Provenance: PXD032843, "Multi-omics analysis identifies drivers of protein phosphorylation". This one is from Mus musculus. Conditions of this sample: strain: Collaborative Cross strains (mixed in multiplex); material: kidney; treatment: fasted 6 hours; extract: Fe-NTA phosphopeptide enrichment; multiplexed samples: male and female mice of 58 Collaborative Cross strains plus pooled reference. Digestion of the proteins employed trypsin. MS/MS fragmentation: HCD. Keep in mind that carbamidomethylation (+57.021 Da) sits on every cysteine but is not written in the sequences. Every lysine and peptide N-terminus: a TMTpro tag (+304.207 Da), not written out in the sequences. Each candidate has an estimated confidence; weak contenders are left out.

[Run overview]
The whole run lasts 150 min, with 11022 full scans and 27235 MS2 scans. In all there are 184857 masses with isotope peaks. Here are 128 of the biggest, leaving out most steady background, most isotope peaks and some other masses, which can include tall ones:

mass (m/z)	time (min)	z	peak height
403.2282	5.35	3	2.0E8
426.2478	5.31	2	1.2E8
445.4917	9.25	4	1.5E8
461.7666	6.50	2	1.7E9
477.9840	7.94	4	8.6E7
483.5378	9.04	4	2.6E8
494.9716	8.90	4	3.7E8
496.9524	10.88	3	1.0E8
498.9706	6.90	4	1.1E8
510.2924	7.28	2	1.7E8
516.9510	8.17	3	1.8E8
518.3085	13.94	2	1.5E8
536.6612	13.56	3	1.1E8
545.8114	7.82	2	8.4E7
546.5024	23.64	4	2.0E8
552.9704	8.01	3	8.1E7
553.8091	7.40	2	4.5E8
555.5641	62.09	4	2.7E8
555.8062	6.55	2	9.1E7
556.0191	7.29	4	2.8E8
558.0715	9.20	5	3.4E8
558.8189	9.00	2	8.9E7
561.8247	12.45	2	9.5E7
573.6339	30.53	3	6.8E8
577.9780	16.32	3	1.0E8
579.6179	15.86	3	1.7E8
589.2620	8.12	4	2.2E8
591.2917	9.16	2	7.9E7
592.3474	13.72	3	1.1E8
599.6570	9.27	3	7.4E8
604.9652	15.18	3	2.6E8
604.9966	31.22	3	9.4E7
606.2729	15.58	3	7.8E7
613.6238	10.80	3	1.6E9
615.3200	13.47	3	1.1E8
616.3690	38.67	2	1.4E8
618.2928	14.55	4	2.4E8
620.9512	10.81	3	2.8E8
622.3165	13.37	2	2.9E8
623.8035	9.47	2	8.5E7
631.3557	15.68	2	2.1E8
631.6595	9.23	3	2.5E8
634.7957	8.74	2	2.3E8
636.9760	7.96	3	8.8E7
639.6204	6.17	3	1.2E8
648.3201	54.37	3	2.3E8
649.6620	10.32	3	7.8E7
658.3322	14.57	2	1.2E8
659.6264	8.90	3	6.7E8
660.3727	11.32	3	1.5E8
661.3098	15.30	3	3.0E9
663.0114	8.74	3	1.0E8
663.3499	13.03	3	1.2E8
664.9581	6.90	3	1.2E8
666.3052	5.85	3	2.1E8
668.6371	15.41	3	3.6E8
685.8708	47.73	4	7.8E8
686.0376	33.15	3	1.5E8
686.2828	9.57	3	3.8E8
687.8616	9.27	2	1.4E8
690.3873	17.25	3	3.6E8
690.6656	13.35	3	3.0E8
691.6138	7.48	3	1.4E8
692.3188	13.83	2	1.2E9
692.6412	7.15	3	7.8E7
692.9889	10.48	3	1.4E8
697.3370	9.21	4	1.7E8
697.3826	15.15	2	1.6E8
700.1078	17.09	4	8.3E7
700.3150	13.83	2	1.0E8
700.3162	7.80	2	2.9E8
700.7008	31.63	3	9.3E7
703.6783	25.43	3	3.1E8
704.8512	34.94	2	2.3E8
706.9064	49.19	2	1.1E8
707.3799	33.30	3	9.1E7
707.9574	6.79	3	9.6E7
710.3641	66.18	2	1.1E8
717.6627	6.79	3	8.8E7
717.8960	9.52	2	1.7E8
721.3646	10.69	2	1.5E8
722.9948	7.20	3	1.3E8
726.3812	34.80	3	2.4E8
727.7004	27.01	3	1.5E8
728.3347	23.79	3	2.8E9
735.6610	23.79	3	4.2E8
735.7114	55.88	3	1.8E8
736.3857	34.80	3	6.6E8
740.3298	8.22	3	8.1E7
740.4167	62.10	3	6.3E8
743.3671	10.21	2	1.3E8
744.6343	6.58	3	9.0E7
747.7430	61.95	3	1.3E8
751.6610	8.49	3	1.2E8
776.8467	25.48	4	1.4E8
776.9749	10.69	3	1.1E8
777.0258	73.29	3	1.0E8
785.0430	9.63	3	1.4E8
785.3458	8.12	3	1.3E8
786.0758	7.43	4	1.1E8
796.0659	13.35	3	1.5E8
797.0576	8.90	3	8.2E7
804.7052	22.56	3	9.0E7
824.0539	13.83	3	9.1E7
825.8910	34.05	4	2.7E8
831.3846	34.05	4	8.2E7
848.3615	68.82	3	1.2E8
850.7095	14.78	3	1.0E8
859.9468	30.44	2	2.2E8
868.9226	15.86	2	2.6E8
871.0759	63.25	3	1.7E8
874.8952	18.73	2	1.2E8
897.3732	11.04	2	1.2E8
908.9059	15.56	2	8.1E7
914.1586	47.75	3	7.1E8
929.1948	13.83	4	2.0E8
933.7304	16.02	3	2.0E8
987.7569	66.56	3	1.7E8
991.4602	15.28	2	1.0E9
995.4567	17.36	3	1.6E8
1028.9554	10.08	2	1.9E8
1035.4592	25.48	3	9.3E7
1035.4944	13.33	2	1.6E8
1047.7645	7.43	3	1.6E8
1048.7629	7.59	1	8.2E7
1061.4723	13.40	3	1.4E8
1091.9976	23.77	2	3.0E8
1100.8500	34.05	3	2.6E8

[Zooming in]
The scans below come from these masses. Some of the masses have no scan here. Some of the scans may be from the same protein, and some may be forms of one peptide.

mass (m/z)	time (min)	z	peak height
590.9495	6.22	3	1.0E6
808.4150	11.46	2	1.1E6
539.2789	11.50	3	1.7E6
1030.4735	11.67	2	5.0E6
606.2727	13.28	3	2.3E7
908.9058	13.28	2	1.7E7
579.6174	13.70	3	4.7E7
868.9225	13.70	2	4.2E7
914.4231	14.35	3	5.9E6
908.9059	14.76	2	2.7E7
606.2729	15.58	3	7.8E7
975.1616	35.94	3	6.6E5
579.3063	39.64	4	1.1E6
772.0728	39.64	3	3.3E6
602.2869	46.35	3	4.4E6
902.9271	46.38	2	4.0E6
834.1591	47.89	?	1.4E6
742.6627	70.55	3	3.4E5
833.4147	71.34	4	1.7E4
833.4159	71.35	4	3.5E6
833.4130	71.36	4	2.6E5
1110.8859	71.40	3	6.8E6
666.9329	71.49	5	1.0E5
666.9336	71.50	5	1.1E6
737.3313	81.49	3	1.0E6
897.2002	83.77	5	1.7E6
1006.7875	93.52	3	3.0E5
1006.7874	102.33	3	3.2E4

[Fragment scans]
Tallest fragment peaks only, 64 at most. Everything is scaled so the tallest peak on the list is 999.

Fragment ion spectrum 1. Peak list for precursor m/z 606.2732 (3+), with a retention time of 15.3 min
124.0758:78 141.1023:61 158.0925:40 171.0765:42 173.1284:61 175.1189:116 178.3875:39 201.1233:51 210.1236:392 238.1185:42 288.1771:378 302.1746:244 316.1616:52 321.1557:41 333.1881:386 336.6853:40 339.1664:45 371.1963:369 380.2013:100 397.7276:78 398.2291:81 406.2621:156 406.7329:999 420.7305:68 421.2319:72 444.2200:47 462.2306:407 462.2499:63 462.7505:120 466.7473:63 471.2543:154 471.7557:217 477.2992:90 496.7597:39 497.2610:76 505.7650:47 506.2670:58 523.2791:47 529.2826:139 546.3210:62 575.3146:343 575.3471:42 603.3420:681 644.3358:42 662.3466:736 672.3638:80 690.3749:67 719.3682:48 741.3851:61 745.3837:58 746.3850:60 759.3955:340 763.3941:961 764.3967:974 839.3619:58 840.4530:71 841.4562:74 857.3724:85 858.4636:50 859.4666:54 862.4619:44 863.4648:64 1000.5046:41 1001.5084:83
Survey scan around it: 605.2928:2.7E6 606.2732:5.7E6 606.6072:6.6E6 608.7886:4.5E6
Possible peptides:
#1 TAS(+79.97)GSS(+79.97)VTSLEGTR, 80%
#2 TAS(+79.97)GS(+79.97)SVTSLEGTR, 15%
The site of the modification is ambiguous.
Fragment ions (first sequence): {"175.1189": "y1", "333.1881": "y3", "462.2306": "y4", "575.3146": "y5", "662.3466": "y6", "763.3941": "y7", "862.4619": "y8", "406.2621": "b1", "477.2992": "b2", "158.0925": "y1-NH3", "316.1616": "y3-NH3", "444.2200": "y4-H2O", "644.3358": "y6-H2O", "745.3837": "y7-H2O", "546.3210": "b3-H3PO4", "603.3420": "b4-H3PO4", "690.3749": "b5-H3PO4", "857.3724": "b6-H3PO4", "173.1284": "int VT-CO", "201.1233": "int VT", "302.1746": "int TSL"}

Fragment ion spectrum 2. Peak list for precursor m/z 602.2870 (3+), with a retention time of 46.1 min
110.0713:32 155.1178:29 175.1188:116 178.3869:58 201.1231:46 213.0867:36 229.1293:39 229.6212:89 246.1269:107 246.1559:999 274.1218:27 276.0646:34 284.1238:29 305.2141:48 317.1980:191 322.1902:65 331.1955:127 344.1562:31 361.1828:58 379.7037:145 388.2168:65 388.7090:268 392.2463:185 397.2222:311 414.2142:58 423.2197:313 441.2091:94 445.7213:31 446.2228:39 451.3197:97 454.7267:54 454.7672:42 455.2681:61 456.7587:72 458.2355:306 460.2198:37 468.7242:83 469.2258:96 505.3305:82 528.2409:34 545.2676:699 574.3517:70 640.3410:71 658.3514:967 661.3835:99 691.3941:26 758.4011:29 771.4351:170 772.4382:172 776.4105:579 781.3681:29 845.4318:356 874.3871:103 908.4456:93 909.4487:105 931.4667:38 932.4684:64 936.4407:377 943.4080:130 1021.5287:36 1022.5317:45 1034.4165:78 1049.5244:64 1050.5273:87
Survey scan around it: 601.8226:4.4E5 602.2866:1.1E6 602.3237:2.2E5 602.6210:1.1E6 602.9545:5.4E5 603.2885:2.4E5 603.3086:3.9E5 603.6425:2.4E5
Possible peptides:
#1 SLS(+79.97)SDCILSPDAR, 65%
#2 SLSS(+79.97)DCILSPDAR, 35%
The site of the modification is ambiguous.
Fragment ions (first sequence): {"175.1188": "y1", "246.1559": "y2", "361.1828": "y3", "458.2355": "y4", "229.6212": "y4²⁺", "545.2676": "y5", "658.3514": "y6", "771.4351": "y7", "931.4667": "y8", "392.2463": "b1", "505.3305": "b2", "874.3871": "b5", "1034.4165": "b6", "229.1293": "y2-NH3", "344.1562": "y3-NH3", "441.2091": "y4-NH3", "528.2409": "y5-NH3", "640.3410": "y6-H2O", "574.3517": "b3-H3PO4", "661.3835": "b4-H3PO4", "776.4105": "b5-H3PO4", "936.4407": "b6-H3PO4", "1049.5244": "b7-H3PO4", "201.1231": "int LS", "213.0867": "int PD", "246.1269": "int CI-CO", "274.1218": "int CI", "276.0646": "int DC", "284.1238": "int PDA", "305.2141": "tag ion"}

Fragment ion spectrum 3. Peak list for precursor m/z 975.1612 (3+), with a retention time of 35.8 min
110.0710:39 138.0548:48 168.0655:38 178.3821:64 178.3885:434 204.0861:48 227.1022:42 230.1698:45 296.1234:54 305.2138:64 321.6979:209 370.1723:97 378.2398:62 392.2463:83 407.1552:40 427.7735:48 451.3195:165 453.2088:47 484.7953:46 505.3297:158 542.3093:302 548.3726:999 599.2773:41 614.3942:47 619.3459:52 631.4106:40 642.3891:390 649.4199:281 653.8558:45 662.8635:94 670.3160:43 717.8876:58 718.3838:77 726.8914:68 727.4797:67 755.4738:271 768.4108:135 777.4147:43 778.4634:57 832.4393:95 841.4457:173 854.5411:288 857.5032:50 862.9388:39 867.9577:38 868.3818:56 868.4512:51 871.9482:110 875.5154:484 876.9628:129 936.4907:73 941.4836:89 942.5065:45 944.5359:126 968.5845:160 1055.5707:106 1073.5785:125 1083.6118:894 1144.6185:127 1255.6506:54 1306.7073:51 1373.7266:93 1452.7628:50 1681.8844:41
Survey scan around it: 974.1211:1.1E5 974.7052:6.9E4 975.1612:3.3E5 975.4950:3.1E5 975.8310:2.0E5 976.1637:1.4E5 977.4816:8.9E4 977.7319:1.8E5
Possible peptides:
#1 SIHIVNDPGSQTQAES(+79.97)PETPK, 99%
Fragment ions: {"451.3195": "y1", "548.3726": "y2", "649.4199": "y3", "778.4634": "y4", "875.5154": "y5", "392.2463": "b1", "505.3297": "b2", "642.3891": "b3", "321.6979": "b3²⁺", "755.4738": "b4", "378.2398": "b4²⁺", "854.5411": "b5", "427.7735": "b5²⁺", "968.5845": "b6", "484.7953": "b6²⁺", "1083.6118": "b7", "542.3093": "b7²⁺", "619.3459": "b9²⁺", "662.8635": "b10²⁺", "1452.7628": "b11", "726.8914": "b11²⁺", "777.4147": "b12²⁺", "1681.8844": "b13", "841.4457": "b13²⁺", "876.9628": "b14²⁺", "941.4836": "b15²⁺", "631.4106": "y3-H2O", "857.5032": "y5-H2O", "944.5359": "y6-H3PO4", "1073.5785": "y7-H3PO4", "1144.6185": "y8-H3PO4", "1373.7266": "y10-H3PO4", "871.9482": "y14-H3PO4²⁺", "1306.7073": "b10-H2O", "653.8558": "b10-H2O²⁺", "717.8876": "b11-H2O²⁺", "718.3838": "b11-NH3²⁺", "768.4108": "b12-H2O²⁺", "832.4393": "b13-H2O²⁺", "867.9577": "b14-H2O²⁺", "868.4512": "b14-NH3²⁺", "614.3942": "a3", "727.4797": "a4", "942.5065": "precursor-H3PO4³⁺", "227.1022": "int PE", "370.1723": "int PGSQ", "599.2773": "int PGSQTQ", "110.0710": "Imm-H", "305.2138": "tag ion"}

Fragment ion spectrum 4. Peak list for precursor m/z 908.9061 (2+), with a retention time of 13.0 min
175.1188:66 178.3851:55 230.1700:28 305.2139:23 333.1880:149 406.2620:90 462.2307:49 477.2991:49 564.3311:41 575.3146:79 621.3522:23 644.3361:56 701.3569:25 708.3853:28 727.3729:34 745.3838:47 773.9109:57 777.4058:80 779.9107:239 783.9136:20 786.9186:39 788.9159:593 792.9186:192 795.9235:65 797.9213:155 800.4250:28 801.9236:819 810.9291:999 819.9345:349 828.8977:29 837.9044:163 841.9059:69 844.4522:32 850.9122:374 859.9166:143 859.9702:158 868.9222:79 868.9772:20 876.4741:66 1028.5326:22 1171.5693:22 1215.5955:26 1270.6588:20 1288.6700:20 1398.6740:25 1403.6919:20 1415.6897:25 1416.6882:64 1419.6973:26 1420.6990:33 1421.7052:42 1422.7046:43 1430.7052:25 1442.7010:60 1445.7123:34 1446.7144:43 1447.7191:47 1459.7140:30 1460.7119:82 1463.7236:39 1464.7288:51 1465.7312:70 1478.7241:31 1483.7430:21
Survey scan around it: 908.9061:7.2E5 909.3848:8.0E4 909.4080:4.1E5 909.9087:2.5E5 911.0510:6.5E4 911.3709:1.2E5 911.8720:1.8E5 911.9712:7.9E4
Possible peptides:
#1 TASGSS(+79.97)VTS(+79.97)LEGTR, 90%
#2 TASGS(+79.97)SVTS(+79.97)LEGTR, 5%
The site of the modification is ambiguous.
Fragment ions (first sequence): {"175.1188": "y1", "333.1880": "y3", "462.2307": "y4", "575.3146": "y5", "406.2620": "b1", "477.2991": "b2", "564.3311": "b3", "621.3522": "b4", "708.3853": "b5", "644.3361": "y6-H3PO4", "745.3838": "y7-H3PO4", "844.4522": "y8-H3PO4", "777.4058": "b6-H3PO4", "876.4741": "b7-H3PO4", "859.9166": "precursor-H3PO4²⁺", "305.2139": "tag ion"}

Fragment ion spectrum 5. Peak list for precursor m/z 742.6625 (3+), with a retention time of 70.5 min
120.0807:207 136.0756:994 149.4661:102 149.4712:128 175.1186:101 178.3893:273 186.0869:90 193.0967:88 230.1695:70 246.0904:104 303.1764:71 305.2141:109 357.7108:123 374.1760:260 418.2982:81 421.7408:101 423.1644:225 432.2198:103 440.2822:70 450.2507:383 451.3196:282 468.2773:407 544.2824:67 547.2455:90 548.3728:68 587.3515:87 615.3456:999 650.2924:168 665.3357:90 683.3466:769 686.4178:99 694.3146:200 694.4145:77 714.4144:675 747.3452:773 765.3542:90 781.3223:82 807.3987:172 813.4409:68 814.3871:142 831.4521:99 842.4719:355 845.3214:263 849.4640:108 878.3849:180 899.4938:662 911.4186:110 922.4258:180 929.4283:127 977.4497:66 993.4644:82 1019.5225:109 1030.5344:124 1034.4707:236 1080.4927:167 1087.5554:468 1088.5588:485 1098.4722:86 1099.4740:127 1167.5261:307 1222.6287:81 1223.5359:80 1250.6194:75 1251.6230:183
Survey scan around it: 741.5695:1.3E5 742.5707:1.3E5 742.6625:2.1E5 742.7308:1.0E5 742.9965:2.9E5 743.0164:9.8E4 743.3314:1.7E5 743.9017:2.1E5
Possible peptides:
#1 YFVQGMGYMPSAS(+79.97)M(+15.99)TR, 45%
#2 YFVQGMGYMPS(+79.97)ASM(+15.99)TR, 30%
#3 YFVQGMGYMPSASM(+15.99)T(+79.97)R, 20%
The site of the modification is ambiguous.
Fragment ions (first sequence): {"175.1186": "y1", "845.3214": "y7", "423.1644": "y7²⁺", "468.2773": "b1", "615.3456": "b2", "714.4144": "b3", "842.4719": "b4", "899.4938": "b5", "1030.5344": "b6", "1087.5554": "b7", "1250.6194": "b8", "650.2924": "y6-H3PO4", "747.3452": "y7-H3PO4", "781.3223": "y7-CH4SO", "374.1760": "y7-H3PO4²⁺", "878.3849": "y8-H3PO4", "1098.4722": "y10-H3PO4", "440.2822": "a1", "587.3515": "a2", "686.4178": "a3", "1222.6287": "a8", "186.0869": "int QG", "246.0904": "int GMG", "432.2198": "int FVQG", "120.0807": "Imm-F", "136.0756": "Imm-Y", "305.2141": "tag ion", "1088.5588": "b7 13C"}

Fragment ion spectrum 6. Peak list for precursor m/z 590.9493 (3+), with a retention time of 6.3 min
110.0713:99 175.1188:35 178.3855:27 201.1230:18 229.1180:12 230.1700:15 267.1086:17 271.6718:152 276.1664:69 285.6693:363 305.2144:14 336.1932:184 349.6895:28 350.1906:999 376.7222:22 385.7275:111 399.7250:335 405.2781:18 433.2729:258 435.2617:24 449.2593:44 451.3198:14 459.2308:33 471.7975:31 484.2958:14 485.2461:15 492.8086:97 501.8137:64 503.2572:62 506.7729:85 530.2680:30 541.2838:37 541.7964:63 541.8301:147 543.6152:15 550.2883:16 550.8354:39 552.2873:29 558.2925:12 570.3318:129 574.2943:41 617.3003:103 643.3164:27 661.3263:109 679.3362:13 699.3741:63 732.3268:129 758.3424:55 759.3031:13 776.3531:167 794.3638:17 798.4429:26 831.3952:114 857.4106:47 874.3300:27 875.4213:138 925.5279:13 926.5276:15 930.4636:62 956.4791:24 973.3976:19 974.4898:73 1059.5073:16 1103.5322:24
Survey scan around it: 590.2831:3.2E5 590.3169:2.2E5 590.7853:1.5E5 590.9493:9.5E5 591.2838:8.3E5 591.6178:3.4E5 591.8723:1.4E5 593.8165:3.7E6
Possible peptides:
#1 QHEVVDSAGTS(+79.97)TR, 70%
#2 QHEVVDSAGT(+79.97)STR, 20%
The site of the modification is ambiguous.
Fragment ions (first sequence): {"175.1188": "y1", "276.1664": "y2", "759.3031": "y7", "874.3300": "y8", "973.3976": "y9", "433.2729": "b1", "570.3318": "b2", "285.6693": "b2²⁺", "699.3741": "b3", "350.1906": "b3²⁺", "798.4429": "b4", "399.7250": "b4²⁺", "449.2593": "b5²⁺", "506.7729": "b6²⁺", "550.2883": "b7²⁺", "503.2572": "y5-H3PO4", "574.2943": "y6-H3PO4", "661.3263": "y7-H3PO4", "776.3531": "y8-H3PO4", "875.4213": "y9-H3PO4", "974.4898": "y10-H3PO4", "1103.5322": "y11-H3PO4", "541.2838": "b7-H2O²⁺", "405.2781": "a1", "558.2925": "precursor-H3PO4³⁺", "201.1230": "int EV-CO", "229.1180": "int EV", "267.1086": "int HE", "110.0713": "Imm-H", "305.2144": "tag ion"}

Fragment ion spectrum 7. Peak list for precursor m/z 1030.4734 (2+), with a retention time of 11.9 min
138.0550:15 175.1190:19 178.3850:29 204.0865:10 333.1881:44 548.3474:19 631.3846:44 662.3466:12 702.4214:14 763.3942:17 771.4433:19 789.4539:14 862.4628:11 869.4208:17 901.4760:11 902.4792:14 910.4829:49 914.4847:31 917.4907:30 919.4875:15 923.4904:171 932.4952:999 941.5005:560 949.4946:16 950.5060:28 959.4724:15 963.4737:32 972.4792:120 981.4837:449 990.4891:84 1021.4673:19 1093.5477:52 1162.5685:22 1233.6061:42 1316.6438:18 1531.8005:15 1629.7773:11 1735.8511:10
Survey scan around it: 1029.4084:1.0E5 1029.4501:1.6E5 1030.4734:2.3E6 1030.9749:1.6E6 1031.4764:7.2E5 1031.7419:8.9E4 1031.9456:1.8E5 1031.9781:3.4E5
Possible peptides:
#1 SRT(+79.97)AS(+79.97)GSSVTSLEGTR, 60%
#2 S(+79.97)RTAS(+79.97)GSSVTSLEGTR, 20%
#3 SRT(+79.97)ASGS(+79.97)SVTSLEGTR, 10%
The site of the modification is ambiguous.
Fragment ions (first sequence): {"175.1190": "y1", "333.1881": "y3", "662.3466": "y6", "763.3942": "y7", "862.4628": "y8", "949.4946": "y9", "1093.5477": "y11", "548.3474": "b2", "1162.5685": "y12-H3PO4", "1233.6061": "y13-H3PO4", "631.3846": "b3-H3PO4", "702.4214": "b4-H3PO4", "869.4208": "b5-H3PO4", "1629.7773": "b13-H3PO4", "981.4837": "precursor-H3PO4²⁺", "1021.4673": "precursor-H2O²⁺"}

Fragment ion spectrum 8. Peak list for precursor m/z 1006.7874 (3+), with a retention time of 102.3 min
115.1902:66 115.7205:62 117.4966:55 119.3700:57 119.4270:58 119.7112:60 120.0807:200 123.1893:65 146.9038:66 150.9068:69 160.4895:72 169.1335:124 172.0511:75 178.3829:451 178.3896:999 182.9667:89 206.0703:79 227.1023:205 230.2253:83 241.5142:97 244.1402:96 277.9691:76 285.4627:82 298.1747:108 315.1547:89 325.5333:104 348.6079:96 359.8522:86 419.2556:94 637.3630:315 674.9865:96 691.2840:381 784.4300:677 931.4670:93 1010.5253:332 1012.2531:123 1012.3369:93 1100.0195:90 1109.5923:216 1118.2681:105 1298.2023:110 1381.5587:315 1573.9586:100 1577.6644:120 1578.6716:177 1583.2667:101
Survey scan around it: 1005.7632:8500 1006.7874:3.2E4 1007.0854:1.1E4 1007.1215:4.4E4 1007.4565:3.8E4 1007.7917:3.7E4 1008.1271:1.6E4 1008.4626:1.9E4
Possible peptides:
#1 NAFFPEVFSPVPAEDESHEQDS(+79.97)R, 70%
#2 NAFFPEVFSPVPAEDES(+79.97)HEQDSR, 20%
The site of the modification is ambiguous.
Fragment ions (first sequence): {"419.2556": "b1", "637.3630": "b3", "784.4300": "b4", "1010.5253": "b6", "1109.5923": "b7", "244.1402": "y2-H3PO4", "1381.5587": "y12-H3PO4", "691.2840": "y12-H3PO4²⁺", "120.0807": "Imm-F"}

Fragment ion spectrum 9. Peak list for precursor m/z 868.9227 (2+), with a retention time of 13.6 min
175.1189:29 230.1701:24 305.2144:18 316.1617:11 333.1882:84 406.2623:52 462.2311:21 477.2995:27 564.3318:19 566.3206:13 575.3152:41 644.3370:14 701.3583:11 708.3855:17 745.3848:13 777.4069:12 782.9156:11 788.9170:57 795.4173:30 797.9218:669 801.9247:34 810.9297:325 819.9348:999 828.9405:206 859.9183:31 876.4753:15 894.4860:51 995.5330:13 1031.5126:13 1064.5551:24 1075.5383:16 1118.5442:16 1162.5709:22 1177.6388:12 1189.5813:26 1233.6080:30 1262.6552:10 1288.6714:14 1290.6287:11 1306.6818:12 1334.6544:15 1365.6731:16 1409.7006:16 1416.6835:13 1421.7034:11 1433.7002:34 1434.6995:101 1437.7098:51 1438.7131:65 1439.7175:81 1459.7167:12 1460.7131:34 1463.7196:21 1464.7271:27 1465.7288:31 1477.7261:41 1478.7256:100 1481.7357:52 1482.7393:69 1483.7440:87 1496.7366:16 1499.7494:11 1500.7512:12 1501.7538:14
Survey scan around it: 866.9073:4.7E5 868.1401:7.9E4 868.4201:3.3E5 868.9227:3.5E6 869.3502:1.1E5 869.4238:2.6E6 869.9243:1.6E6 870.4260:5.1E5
Against scan 4, the neutral mass is about 79.97 Da lighter. The peaks in common include scan 4's b1, b2, b3, b5, y1, y3, y4 and y5.
Possible peptides:
#1 TASGSSVTS(+79.97)LEGTR, 99%
Fragment ions: {"175.1189": "y1", "333.1882": "y3", "462.2311": "y4", "575.3152": "y5", "406.2623": "b1", "477.2995": "b2", "564.3318": "b3", "708.3855": "b5", "795.4173": "b6", "894.4860": "b7", "995.5330": "b8", "316.1617": "y3-NH3", "644.3370": "y6-H3PO4", "745.3848": "y7-H3PO4", "1075.5383": "y11-H3PO4", "1233.6080": "y13-H3PO4", "777.4069": "b6-H2O", "876.4753": "b7-H2O", "1064.5551": "b9-H3PO4", "1177.6388": "b10-H3PO4", "1306.6818": "b11-H3PO4", "819.9348": "precursor-H3PO4²⁺", "859.9183": "precursor-H2O²⁺", "305.2144": "tag ion"}

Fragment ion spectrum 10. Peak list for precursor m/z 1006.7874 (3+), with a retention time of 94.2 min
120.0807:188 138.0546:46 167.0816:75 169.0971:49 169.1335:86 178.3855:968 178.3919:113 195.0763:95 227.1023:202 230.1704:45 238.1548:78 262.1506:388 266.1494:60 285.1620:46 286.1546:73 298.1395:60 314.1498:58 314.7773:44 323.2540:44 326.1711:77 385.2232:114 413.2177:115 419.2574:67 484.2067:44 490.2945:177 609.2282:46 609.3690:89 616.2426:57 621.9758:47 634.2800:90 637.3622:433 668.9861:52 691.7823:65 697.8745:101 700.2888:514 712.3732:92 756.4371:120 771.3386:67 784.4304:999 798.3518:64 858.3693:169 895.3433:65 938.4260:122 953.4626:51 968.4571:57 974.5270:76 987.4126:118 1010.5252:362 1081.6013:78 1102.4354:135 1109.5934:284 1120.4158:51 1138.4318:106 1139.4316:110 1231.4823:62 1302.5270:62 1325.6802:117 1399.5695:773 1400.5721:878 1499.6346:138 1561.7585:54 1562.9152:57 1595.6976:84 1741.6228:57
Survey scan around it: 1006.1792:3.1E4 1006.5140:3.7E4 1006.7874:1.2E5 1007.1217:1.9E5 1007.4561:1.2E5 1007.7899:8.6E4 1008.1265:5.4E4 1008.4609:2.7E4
Possible peptides:
#1 NAFFPEVFS(+79.97)PVPAEDESHEQDSR, 99%
Fragment ions: {"262.1506": "y2", "634.2800": "y5", "771.3386": "y6", "858.3693": "y7", "987.4126": "y8", "1102.4354": "y9", "1231.4823": "y10", "616.2426": "y10²⁺", "1302.5270": "y11", "1399.5695": "y12", "700.2888": "y12²⁺", "1595.6976": "y14", "798.3518": "y14²⁺", "419.2574": "b1", "490.2945": "b2", "637.3622": "b3", "784.4304": "b4", "1010.5252": "b6", "1109.5934": "b7", "691.7823": "y12-NH3²⁺", "1325.6802": "b9-H3PO4", "609.3690": "a3", "756.4371": "a4", "1081.6013": "a7", "169.0971": "int PA", "227.1023": "int PE", "298.1395": "int PAE", "326.1711": "int PEV", "120.0807": "Imm-F", "1400.5721": "y12 13C"}

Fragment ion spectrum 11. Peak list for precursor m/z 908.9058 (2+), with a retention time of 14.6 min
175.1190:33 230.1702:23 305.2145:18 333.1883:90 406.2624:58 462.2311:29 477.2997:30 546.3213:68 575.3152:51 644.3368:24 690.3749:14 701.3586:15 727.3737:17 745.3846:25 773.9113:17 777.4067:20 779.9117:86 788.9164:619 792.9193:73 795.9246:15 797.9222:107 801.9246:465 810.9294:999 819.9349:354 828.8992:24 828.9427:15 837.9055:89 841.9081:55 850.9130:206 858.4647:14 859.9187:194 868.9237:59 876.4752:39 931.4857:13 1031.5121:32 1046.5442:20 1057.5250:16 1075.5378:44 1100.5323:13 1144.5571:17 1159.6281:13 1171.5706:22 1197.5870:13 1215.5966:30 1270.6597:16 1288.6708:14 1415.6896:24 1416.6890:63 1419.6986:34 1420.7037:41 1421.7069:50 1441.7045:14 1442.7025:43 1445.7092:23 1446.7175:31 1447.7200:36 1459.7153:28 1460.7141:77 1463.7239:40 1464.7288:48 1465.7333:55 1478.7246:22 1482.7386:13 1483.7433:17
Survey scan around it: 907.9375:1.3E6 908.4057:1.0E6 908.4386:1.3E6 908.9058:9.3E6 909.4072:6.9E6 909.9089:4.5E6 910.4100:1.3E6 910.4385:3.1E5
Same precursor as scan 4, but 2 min later. A modification may sit on another residue here, which would move the fragments between the two sites. Recurring here: that scan's b1, b2, y1, y3, y4 and y5.
Possible peptides:
#1 TAS(+79.97)GSSVT(+79.97)SLEGTR, 70%
#2 TAS(+79.97)GSSVTS(+79.97)LEGTR, 25%
The site of the modification is ambiguous.
Fragment ions (first sequence): {"175.1190": "y1", "333.1883": "y3", "462.2311": "y4", "575.3152": "y5", "406.2624": "b1", "477.2997": "b2", "644.3368": "y6-H2O", "745.3846": "y7-H3PO4", "931.4857": "y9-H3PO4", "1075.5378": "y11-H3PO4", "546.3213": "b3-H3PO4", "690.3749": "b5-H3PO4", "777.4067": "b6-H3PO4", "876.4752": "b7-H3PO4", "859.9187": "precursor-H3PO4²⁺", "305.2145": "tag ion"}

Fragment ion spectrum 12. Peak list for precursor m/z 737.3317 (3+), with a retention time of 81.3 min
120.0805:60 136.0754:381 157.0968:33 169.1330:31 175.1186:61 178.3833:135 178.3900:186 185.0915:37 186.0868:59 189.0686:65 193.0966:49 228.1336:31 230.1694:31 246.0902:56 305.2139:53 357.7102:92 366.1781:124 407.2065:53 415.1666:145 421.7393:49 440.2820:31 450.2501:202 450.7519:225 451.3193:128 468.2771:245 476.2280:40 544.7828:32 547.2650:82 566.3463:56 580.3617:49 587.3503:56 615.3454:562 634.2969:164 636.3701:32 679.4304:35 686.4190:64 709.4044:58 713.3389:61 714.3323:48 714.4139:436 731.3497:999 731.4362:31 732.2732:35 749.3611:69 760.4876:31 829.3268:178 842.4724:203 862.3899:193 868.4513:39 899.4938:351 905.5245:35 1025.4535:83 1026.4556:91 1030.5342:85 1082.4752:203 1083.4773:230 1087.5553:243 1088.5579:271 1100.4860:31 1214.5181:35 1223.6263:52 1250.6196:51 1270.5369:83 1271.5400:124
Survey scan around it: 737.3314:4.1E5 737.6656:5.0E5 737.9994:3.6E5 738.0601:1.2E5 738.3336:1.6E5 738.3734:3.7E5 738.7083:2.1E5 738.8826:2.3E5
Possible peptides:
#1 YFVQGMGYMPSAS(+79.97)MTR, 95%
Fragment ions: {"175.1186": "y1", "407.2065": "y3", "732.2732": "y6", "829.3268": "y7", "415.1666": "y7²⁺", "468.2771": "b1", "615.3454": "b2", "714.4139": "b3", "842.4724": "b4", "899.4938": "b5", "1030.5342": "b6", "1087.5553": "b7", "1250.6196": "b8", "476.2280": "y4-H3PO4", "547.2650": "y5-H3PO4", "634.2969": "y6-H3PO4", "366.1781": "y7-H3PO4²⁺", "862.3899": "y8-H3PO4", "1025.4535": "y9-H3PO4", "1082.4752": "y10-H3PO4", "1270.5369": "y12-H3PO4", "440.2820": "a1", "587.3503": "a2", "686.4190": "a3", "157.0968": "int PS-CO", "185.0915": "int PS", "186.0868": "int QG", "189.0686": "int GM", "228.1336": "int VQ", "246.0902": "int GMG", "120.0805": "Imm-F", "136.0754": "Imm-Y", "305.2139": "tag ion", "1026.4556": "y9-H3PO4 13C", "1083.4773": "y10-H3PO4 13C", "1088.5579": "b7 13C", "1271.5400": "y12-H3PO4 13C"}

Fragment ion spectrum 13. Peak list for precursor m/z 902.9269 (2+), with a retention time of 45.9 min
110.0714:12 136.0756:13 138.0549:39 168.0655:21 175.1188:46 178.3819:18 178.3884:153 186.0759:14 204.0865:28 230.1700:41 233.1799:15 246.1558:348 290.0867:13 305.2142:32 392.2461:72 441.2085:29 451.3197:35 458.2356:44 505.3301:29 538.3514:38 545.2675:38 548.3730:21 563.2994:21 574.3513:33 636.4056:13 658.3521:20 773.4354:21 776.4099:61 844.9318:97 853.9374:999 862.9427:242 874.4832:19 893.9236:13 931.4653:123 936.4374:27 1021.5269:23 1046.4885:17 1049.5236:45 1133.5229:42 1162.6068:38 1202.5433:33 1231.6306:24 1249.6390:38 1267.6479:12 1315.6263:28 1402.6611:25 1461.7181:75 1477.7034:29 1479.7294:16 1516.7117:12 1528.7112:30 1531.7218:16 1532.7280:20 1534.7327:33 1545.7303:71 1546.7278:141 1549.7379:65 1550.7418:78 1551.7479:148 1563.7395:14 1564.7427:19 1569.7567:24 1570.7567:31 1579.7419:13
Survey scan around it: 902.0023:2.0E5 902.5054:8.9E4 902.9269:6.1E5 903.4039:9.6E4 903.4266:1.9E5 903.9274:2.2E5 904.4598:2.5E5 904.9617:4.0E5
Possible peptides:
#1 SLS(+79.97)SDCILSPDAR, 95%
Fragment ions: {"175.1188": "y1", "246.1558": "y2", "458.2356": "y4", "545.2675": "y5", "658.3521": "y6", "931.4653": "y8", "1046.4885": "y9", "1133.5229": "y10", "392.2461": "b1", "505.3301": "b2", "441.2085": "y4-NH3", "1202.5433": "y11-H3PO4", "1315.6263": "y12-H3PO4", "574.3513": "b3-H3PO4", "776.4099": "b5-H3PO4", "936.4374": "b6-H3PO4", "1049.5236": "b7-H3PO4", "1162.6068": "b8-H3PO4", "1249.6390": "b9-H3PO4", "1461.7181": "b11-H3PO4", "853.9374": "precursor-H3PO4²⁺", "893.9236": "precursor-H2O²⁺", "305.2142": "tag ion"}

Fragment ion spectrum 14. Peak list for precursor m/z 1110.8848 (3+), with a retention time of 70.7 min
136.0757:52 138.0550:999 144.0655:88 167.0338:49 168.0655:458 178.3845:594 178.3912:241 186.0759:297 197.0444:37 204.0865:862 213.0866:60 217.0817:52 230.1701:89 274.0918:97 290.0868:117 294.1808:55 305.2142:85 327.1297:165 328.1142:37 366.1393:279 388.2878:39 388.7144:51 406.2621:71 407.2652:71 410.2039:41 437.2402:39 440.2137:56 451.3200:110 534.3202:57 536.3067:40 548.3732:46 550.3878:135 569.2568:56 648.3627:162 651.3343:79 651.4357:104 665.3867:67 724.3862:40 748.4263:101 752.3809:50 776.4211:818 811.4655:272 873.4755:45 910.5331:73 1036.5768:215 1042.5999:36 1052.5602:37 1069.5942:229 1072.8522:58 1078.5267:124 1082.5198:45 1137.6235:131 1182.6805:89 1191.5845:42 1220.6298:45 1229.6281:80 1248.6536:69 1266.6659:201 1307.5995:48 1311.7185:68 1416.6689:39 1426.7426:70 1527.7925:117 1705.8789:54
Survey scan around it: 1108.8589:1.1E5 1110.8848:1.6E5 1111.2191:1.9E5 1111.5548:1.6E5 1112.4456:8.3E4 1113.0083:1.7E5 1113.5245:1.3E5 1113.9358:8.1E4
Possible peptides:
#1 TQNQPPVLEDTPDNIETGS(+79.97)VCTKV, 95%
Fragment ions: {"550.3878": "y2", "651.4357": "y3", "811.4655": "y4", "910.5331": "y5", "406.2621": "b1", "534.3202": "b2", "648.3627": "b3", "776.4211": "b4", "873.4755": "b5", "1069.5942": "b7", "1182.6805": "b8", "1311.7185": "b9", "1426.7426": "b10", "1527.7925": "b11", "1036.5768": "y7-H3PO4", "1137.6235": "y8-H3PO4", "1266.6659": "y9-H3PO4", "1705.8789": "y13-H3PO4", "1052.5602": "b7-NH3", "748.4263": "a4", "294.1808": "int PPV", "327.1297": "int PDN", "407.2652": "int PPVL", "440.2137": "int PDNI", "536.3067": "int PPVLE", "569.2568": "int PDNIE", "651.3343": "int PPVLED", "305.2142": "tag ion"}

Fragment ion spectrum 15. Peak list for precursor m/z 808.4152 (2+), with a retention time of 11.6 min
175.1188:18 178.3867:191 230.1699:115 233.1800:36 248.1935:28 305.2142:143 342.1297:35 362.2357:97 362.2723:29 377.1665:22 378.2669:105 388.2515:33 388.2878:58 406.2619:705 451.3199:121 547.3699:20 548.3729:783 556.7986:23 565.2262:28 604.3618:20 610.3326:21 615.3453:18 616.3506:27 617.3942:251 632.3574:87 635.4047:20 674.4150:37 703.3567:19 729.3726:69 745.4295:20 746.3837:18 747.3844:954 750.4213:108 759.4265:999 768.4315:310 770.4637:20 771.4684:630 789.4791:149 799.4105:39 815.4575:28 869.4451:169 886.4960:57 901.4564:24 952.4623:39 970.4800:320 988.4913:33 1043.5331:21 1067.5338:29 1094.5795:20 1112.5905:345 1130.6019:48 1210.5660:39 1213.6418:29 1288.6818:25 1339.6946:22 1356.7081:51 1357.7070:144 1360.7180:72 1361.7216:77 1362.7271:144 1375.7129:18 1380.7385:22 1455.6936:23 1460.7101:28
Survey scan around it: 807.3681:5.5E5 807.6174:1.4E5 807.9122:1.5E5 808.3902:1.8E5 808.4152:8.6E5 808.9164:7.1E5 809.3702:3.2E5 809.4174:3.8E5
Possible peptides:
#1 TPEDPGS(+79.97)PK, 99%
Fragment ions: {"451.3199": "y1", "548.3729": "y2", "869.4451": "y5", "1210.5660": "y8", "406.2619": "b1", "632.3574": "b3", "747.3844": "b4", "901.4564": "b6", "617.3942": "y3-H3PO4", "674.4150": "y4-H3PO4", "771.4684": "y5-H3PO4", "886.4960": "y6-H3PO4", "1112.5905": "y8-H3PO4", "556.7986": "y8-H3PO4²⁺", "729.3726": "b4-H2O", "970.4800": "b7-H3PO4", "1067.5338": "b8-H3PO4", "378.2669": "a1", "604.3618": "a3", "759.4265": "precursor-H3PO4²⁺", "799.4105": "precursor-H2O²⁺", "342.1297": "int PED", "305.2142": "tag ion"}

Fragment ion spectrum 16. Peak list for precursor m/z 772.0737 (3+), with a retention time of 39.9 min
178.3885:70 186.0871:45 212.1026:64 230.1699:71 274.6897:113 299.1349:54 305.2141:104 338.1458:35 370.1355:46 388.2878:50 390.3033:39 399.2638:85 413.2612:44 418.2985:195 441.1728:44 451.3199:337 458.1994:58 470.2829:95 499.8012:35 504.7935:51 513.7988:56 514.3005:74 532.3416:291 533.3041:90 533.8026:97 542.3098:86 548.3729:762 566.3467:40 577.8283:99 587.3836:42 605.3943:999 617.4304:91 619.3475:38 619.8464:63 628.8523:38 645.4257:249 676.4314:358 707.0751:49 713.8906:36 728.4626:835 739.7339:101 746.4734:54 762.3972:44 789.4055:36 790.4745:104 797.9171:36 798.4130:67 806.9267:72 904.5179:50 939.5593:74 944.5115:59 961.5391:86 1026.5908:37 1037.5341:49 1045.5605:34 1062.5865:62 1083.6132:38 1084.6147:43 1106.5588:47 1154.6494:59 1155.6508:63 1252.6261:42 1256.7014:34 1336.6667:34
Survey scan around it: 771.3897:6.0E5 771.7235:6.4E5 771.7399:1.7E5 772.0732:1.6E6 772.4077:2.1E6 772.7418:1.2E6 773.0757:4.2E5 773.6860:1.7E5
Possible peptides:
#1 LNIT(+79.97)PNSGATGNNAGPK, 99%
Fragment ions: {"451.3199": "y1", "548.3729": "y2", "274.6897": "y2²⁺", "605.3943": "y3", "676.4314": "y4", "790.4745": "y5", "904.5179": "y6", "961.5391": "y7", "1062.5865": "y8", "418.2985": "b1", "532.3416": "b2", "645.4257": "b3", "1037.5341": "b6", "1252.6261": "b9", "587.3836": "y3-H2O", "944.5115": "y7-NH3", "1045.5605": "y8-NH3", "728.4626": "b4-H3PO4", "939.5593": "b6-H3PO4", "1026.5908": "b7-H3PO4", "1106.5588": "b7-H2O", "1083.6132": "b8-H3PO4", "1154.6494": "b9-H3PO4", "390.3033": "a1", "617.4304": "a3", "186.0871": "int NA", "212.1026": "int PN", "299.1349": "int PNS", "305.2141": "tag ion", "1084.6147": "b8-H3PO4 13C", "1155.6508": "b9-H3PO4 13C"}

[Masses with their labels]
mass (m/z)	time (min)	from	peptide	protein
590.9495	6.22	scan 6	QHEVVDSAGTS(+79.97)TR (site uncertain)	Slc23a1
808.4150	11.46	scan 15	TPEDPGS(+79.97)PK	Slc23a1
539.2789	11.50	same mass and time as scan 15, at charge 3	TPEDPGS(+79.97)PK	Slc23a1
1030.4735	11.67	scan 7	SRT(+79.97)AS(+79.97)GSSVTSLEGTR (site uncertain)	Ndrg1
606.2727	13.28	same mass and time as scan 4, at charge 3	TASGSS(+79.97)VTS(+79.97)LEGTR (site uncertain)	Ndrg1
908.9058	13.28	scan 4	TASGSS(+79.97)VTS(+79.97)LEGTR (site uncertain)	Ndrg1
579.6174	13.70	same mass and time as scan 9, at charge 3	TASGSSVTS(+79.97)LEGTR	Ndrg1
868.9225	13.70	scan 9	TASGSSVTS(+79.97)LEGTR	Ndrg1
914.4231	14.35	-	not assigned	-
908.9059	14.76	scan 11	TAS(+79.97)GSSVT(+79.97)SLEGTR (site uncertain)	Ndrg1
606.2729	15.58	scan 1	TAS(+79.97)GSS(+79.97)VTSLEGTR (site uncertain)	Ndrg1
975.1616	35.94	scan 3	SIHIVNDPGSQTQAES(+79.97)PETPK	Misp
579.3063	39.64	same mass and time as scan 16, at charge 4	LNIT(+79.97)PNSGATGNNAGPK	Ndrg1
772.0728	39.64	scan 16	LNIT(+79.97)PNSGATGNNAGPK	Ndrg1
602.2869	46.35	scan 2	SLS(+79.97)SDCILSPDAR (site uncertain)	Misp
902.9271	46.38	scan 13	SLS(+79.97)SDCILSPDAR	Misp
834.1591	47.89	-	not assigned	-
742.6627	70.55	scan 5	YFVQGMGYMPSAS(+79.97)M(+15.99)TR (site uncertain)	Ndrg1
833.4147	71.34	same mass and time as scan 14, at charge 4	TQNQPPVLEDTPDNIETGS(+79.97)VCTKV	Slc23a1
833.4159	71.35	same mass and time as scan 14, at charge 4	TQNQPPVLEDTPDNIETGS(+79.97)VCTKV	Slc23a1
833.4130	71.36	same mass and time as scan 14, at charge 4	TQNQPPVLEDTPDNIETGS(+79.97)VCTKV	Slc23a1
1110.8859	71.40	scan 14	TQNQPPVLEDTPDNIETGS(+79.97)VCTKV	Slc23a1
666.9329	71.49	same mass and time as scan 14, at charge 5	TQNQPPVLEDTPDNIETGS(+79.97)VCTKV	Slc23a1
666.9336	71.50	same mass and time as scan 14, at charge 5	TQNQPPVLEDTPDNIETGS(+79.97)VCTKV	Slc23a1
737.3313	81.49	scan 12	YFVQGMGYMPSAS(+79.97)MTR	Ndrg1
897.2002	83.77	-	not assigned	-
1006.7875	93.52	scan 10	NAFFPEVFS(+79.97)PVPAEDESHEQDSR	Misp
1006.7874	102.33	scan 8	NAFFPEVFSPVPAEDESHEQDS(+79.97)R (site uncertain)	Misp

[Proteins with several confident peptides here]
- Scans 1, 4, 5, 7, 9, 11, 12 and 16: 4 peptides of Protein NDRG1 (Ndrg1, Q62433). These scans cover residues 307-322, 326-341 and 372-388 of its 394 residues.
- Scans 2, 3, 8, 10 and 13: 3 peptides of Mitotic interactor and substrate of PLK1 (Misp, Q9D279). These scans cover residues 238-258, 362-374 and 533-555 of its 648 residues.
- Scans 6, 14 and 15: 3 peptides of Solute carrier family 23 member 1 (Slc23a1, Q9Z2J0). These scans cover residues 3-24 and 582-605 of its 605 residues.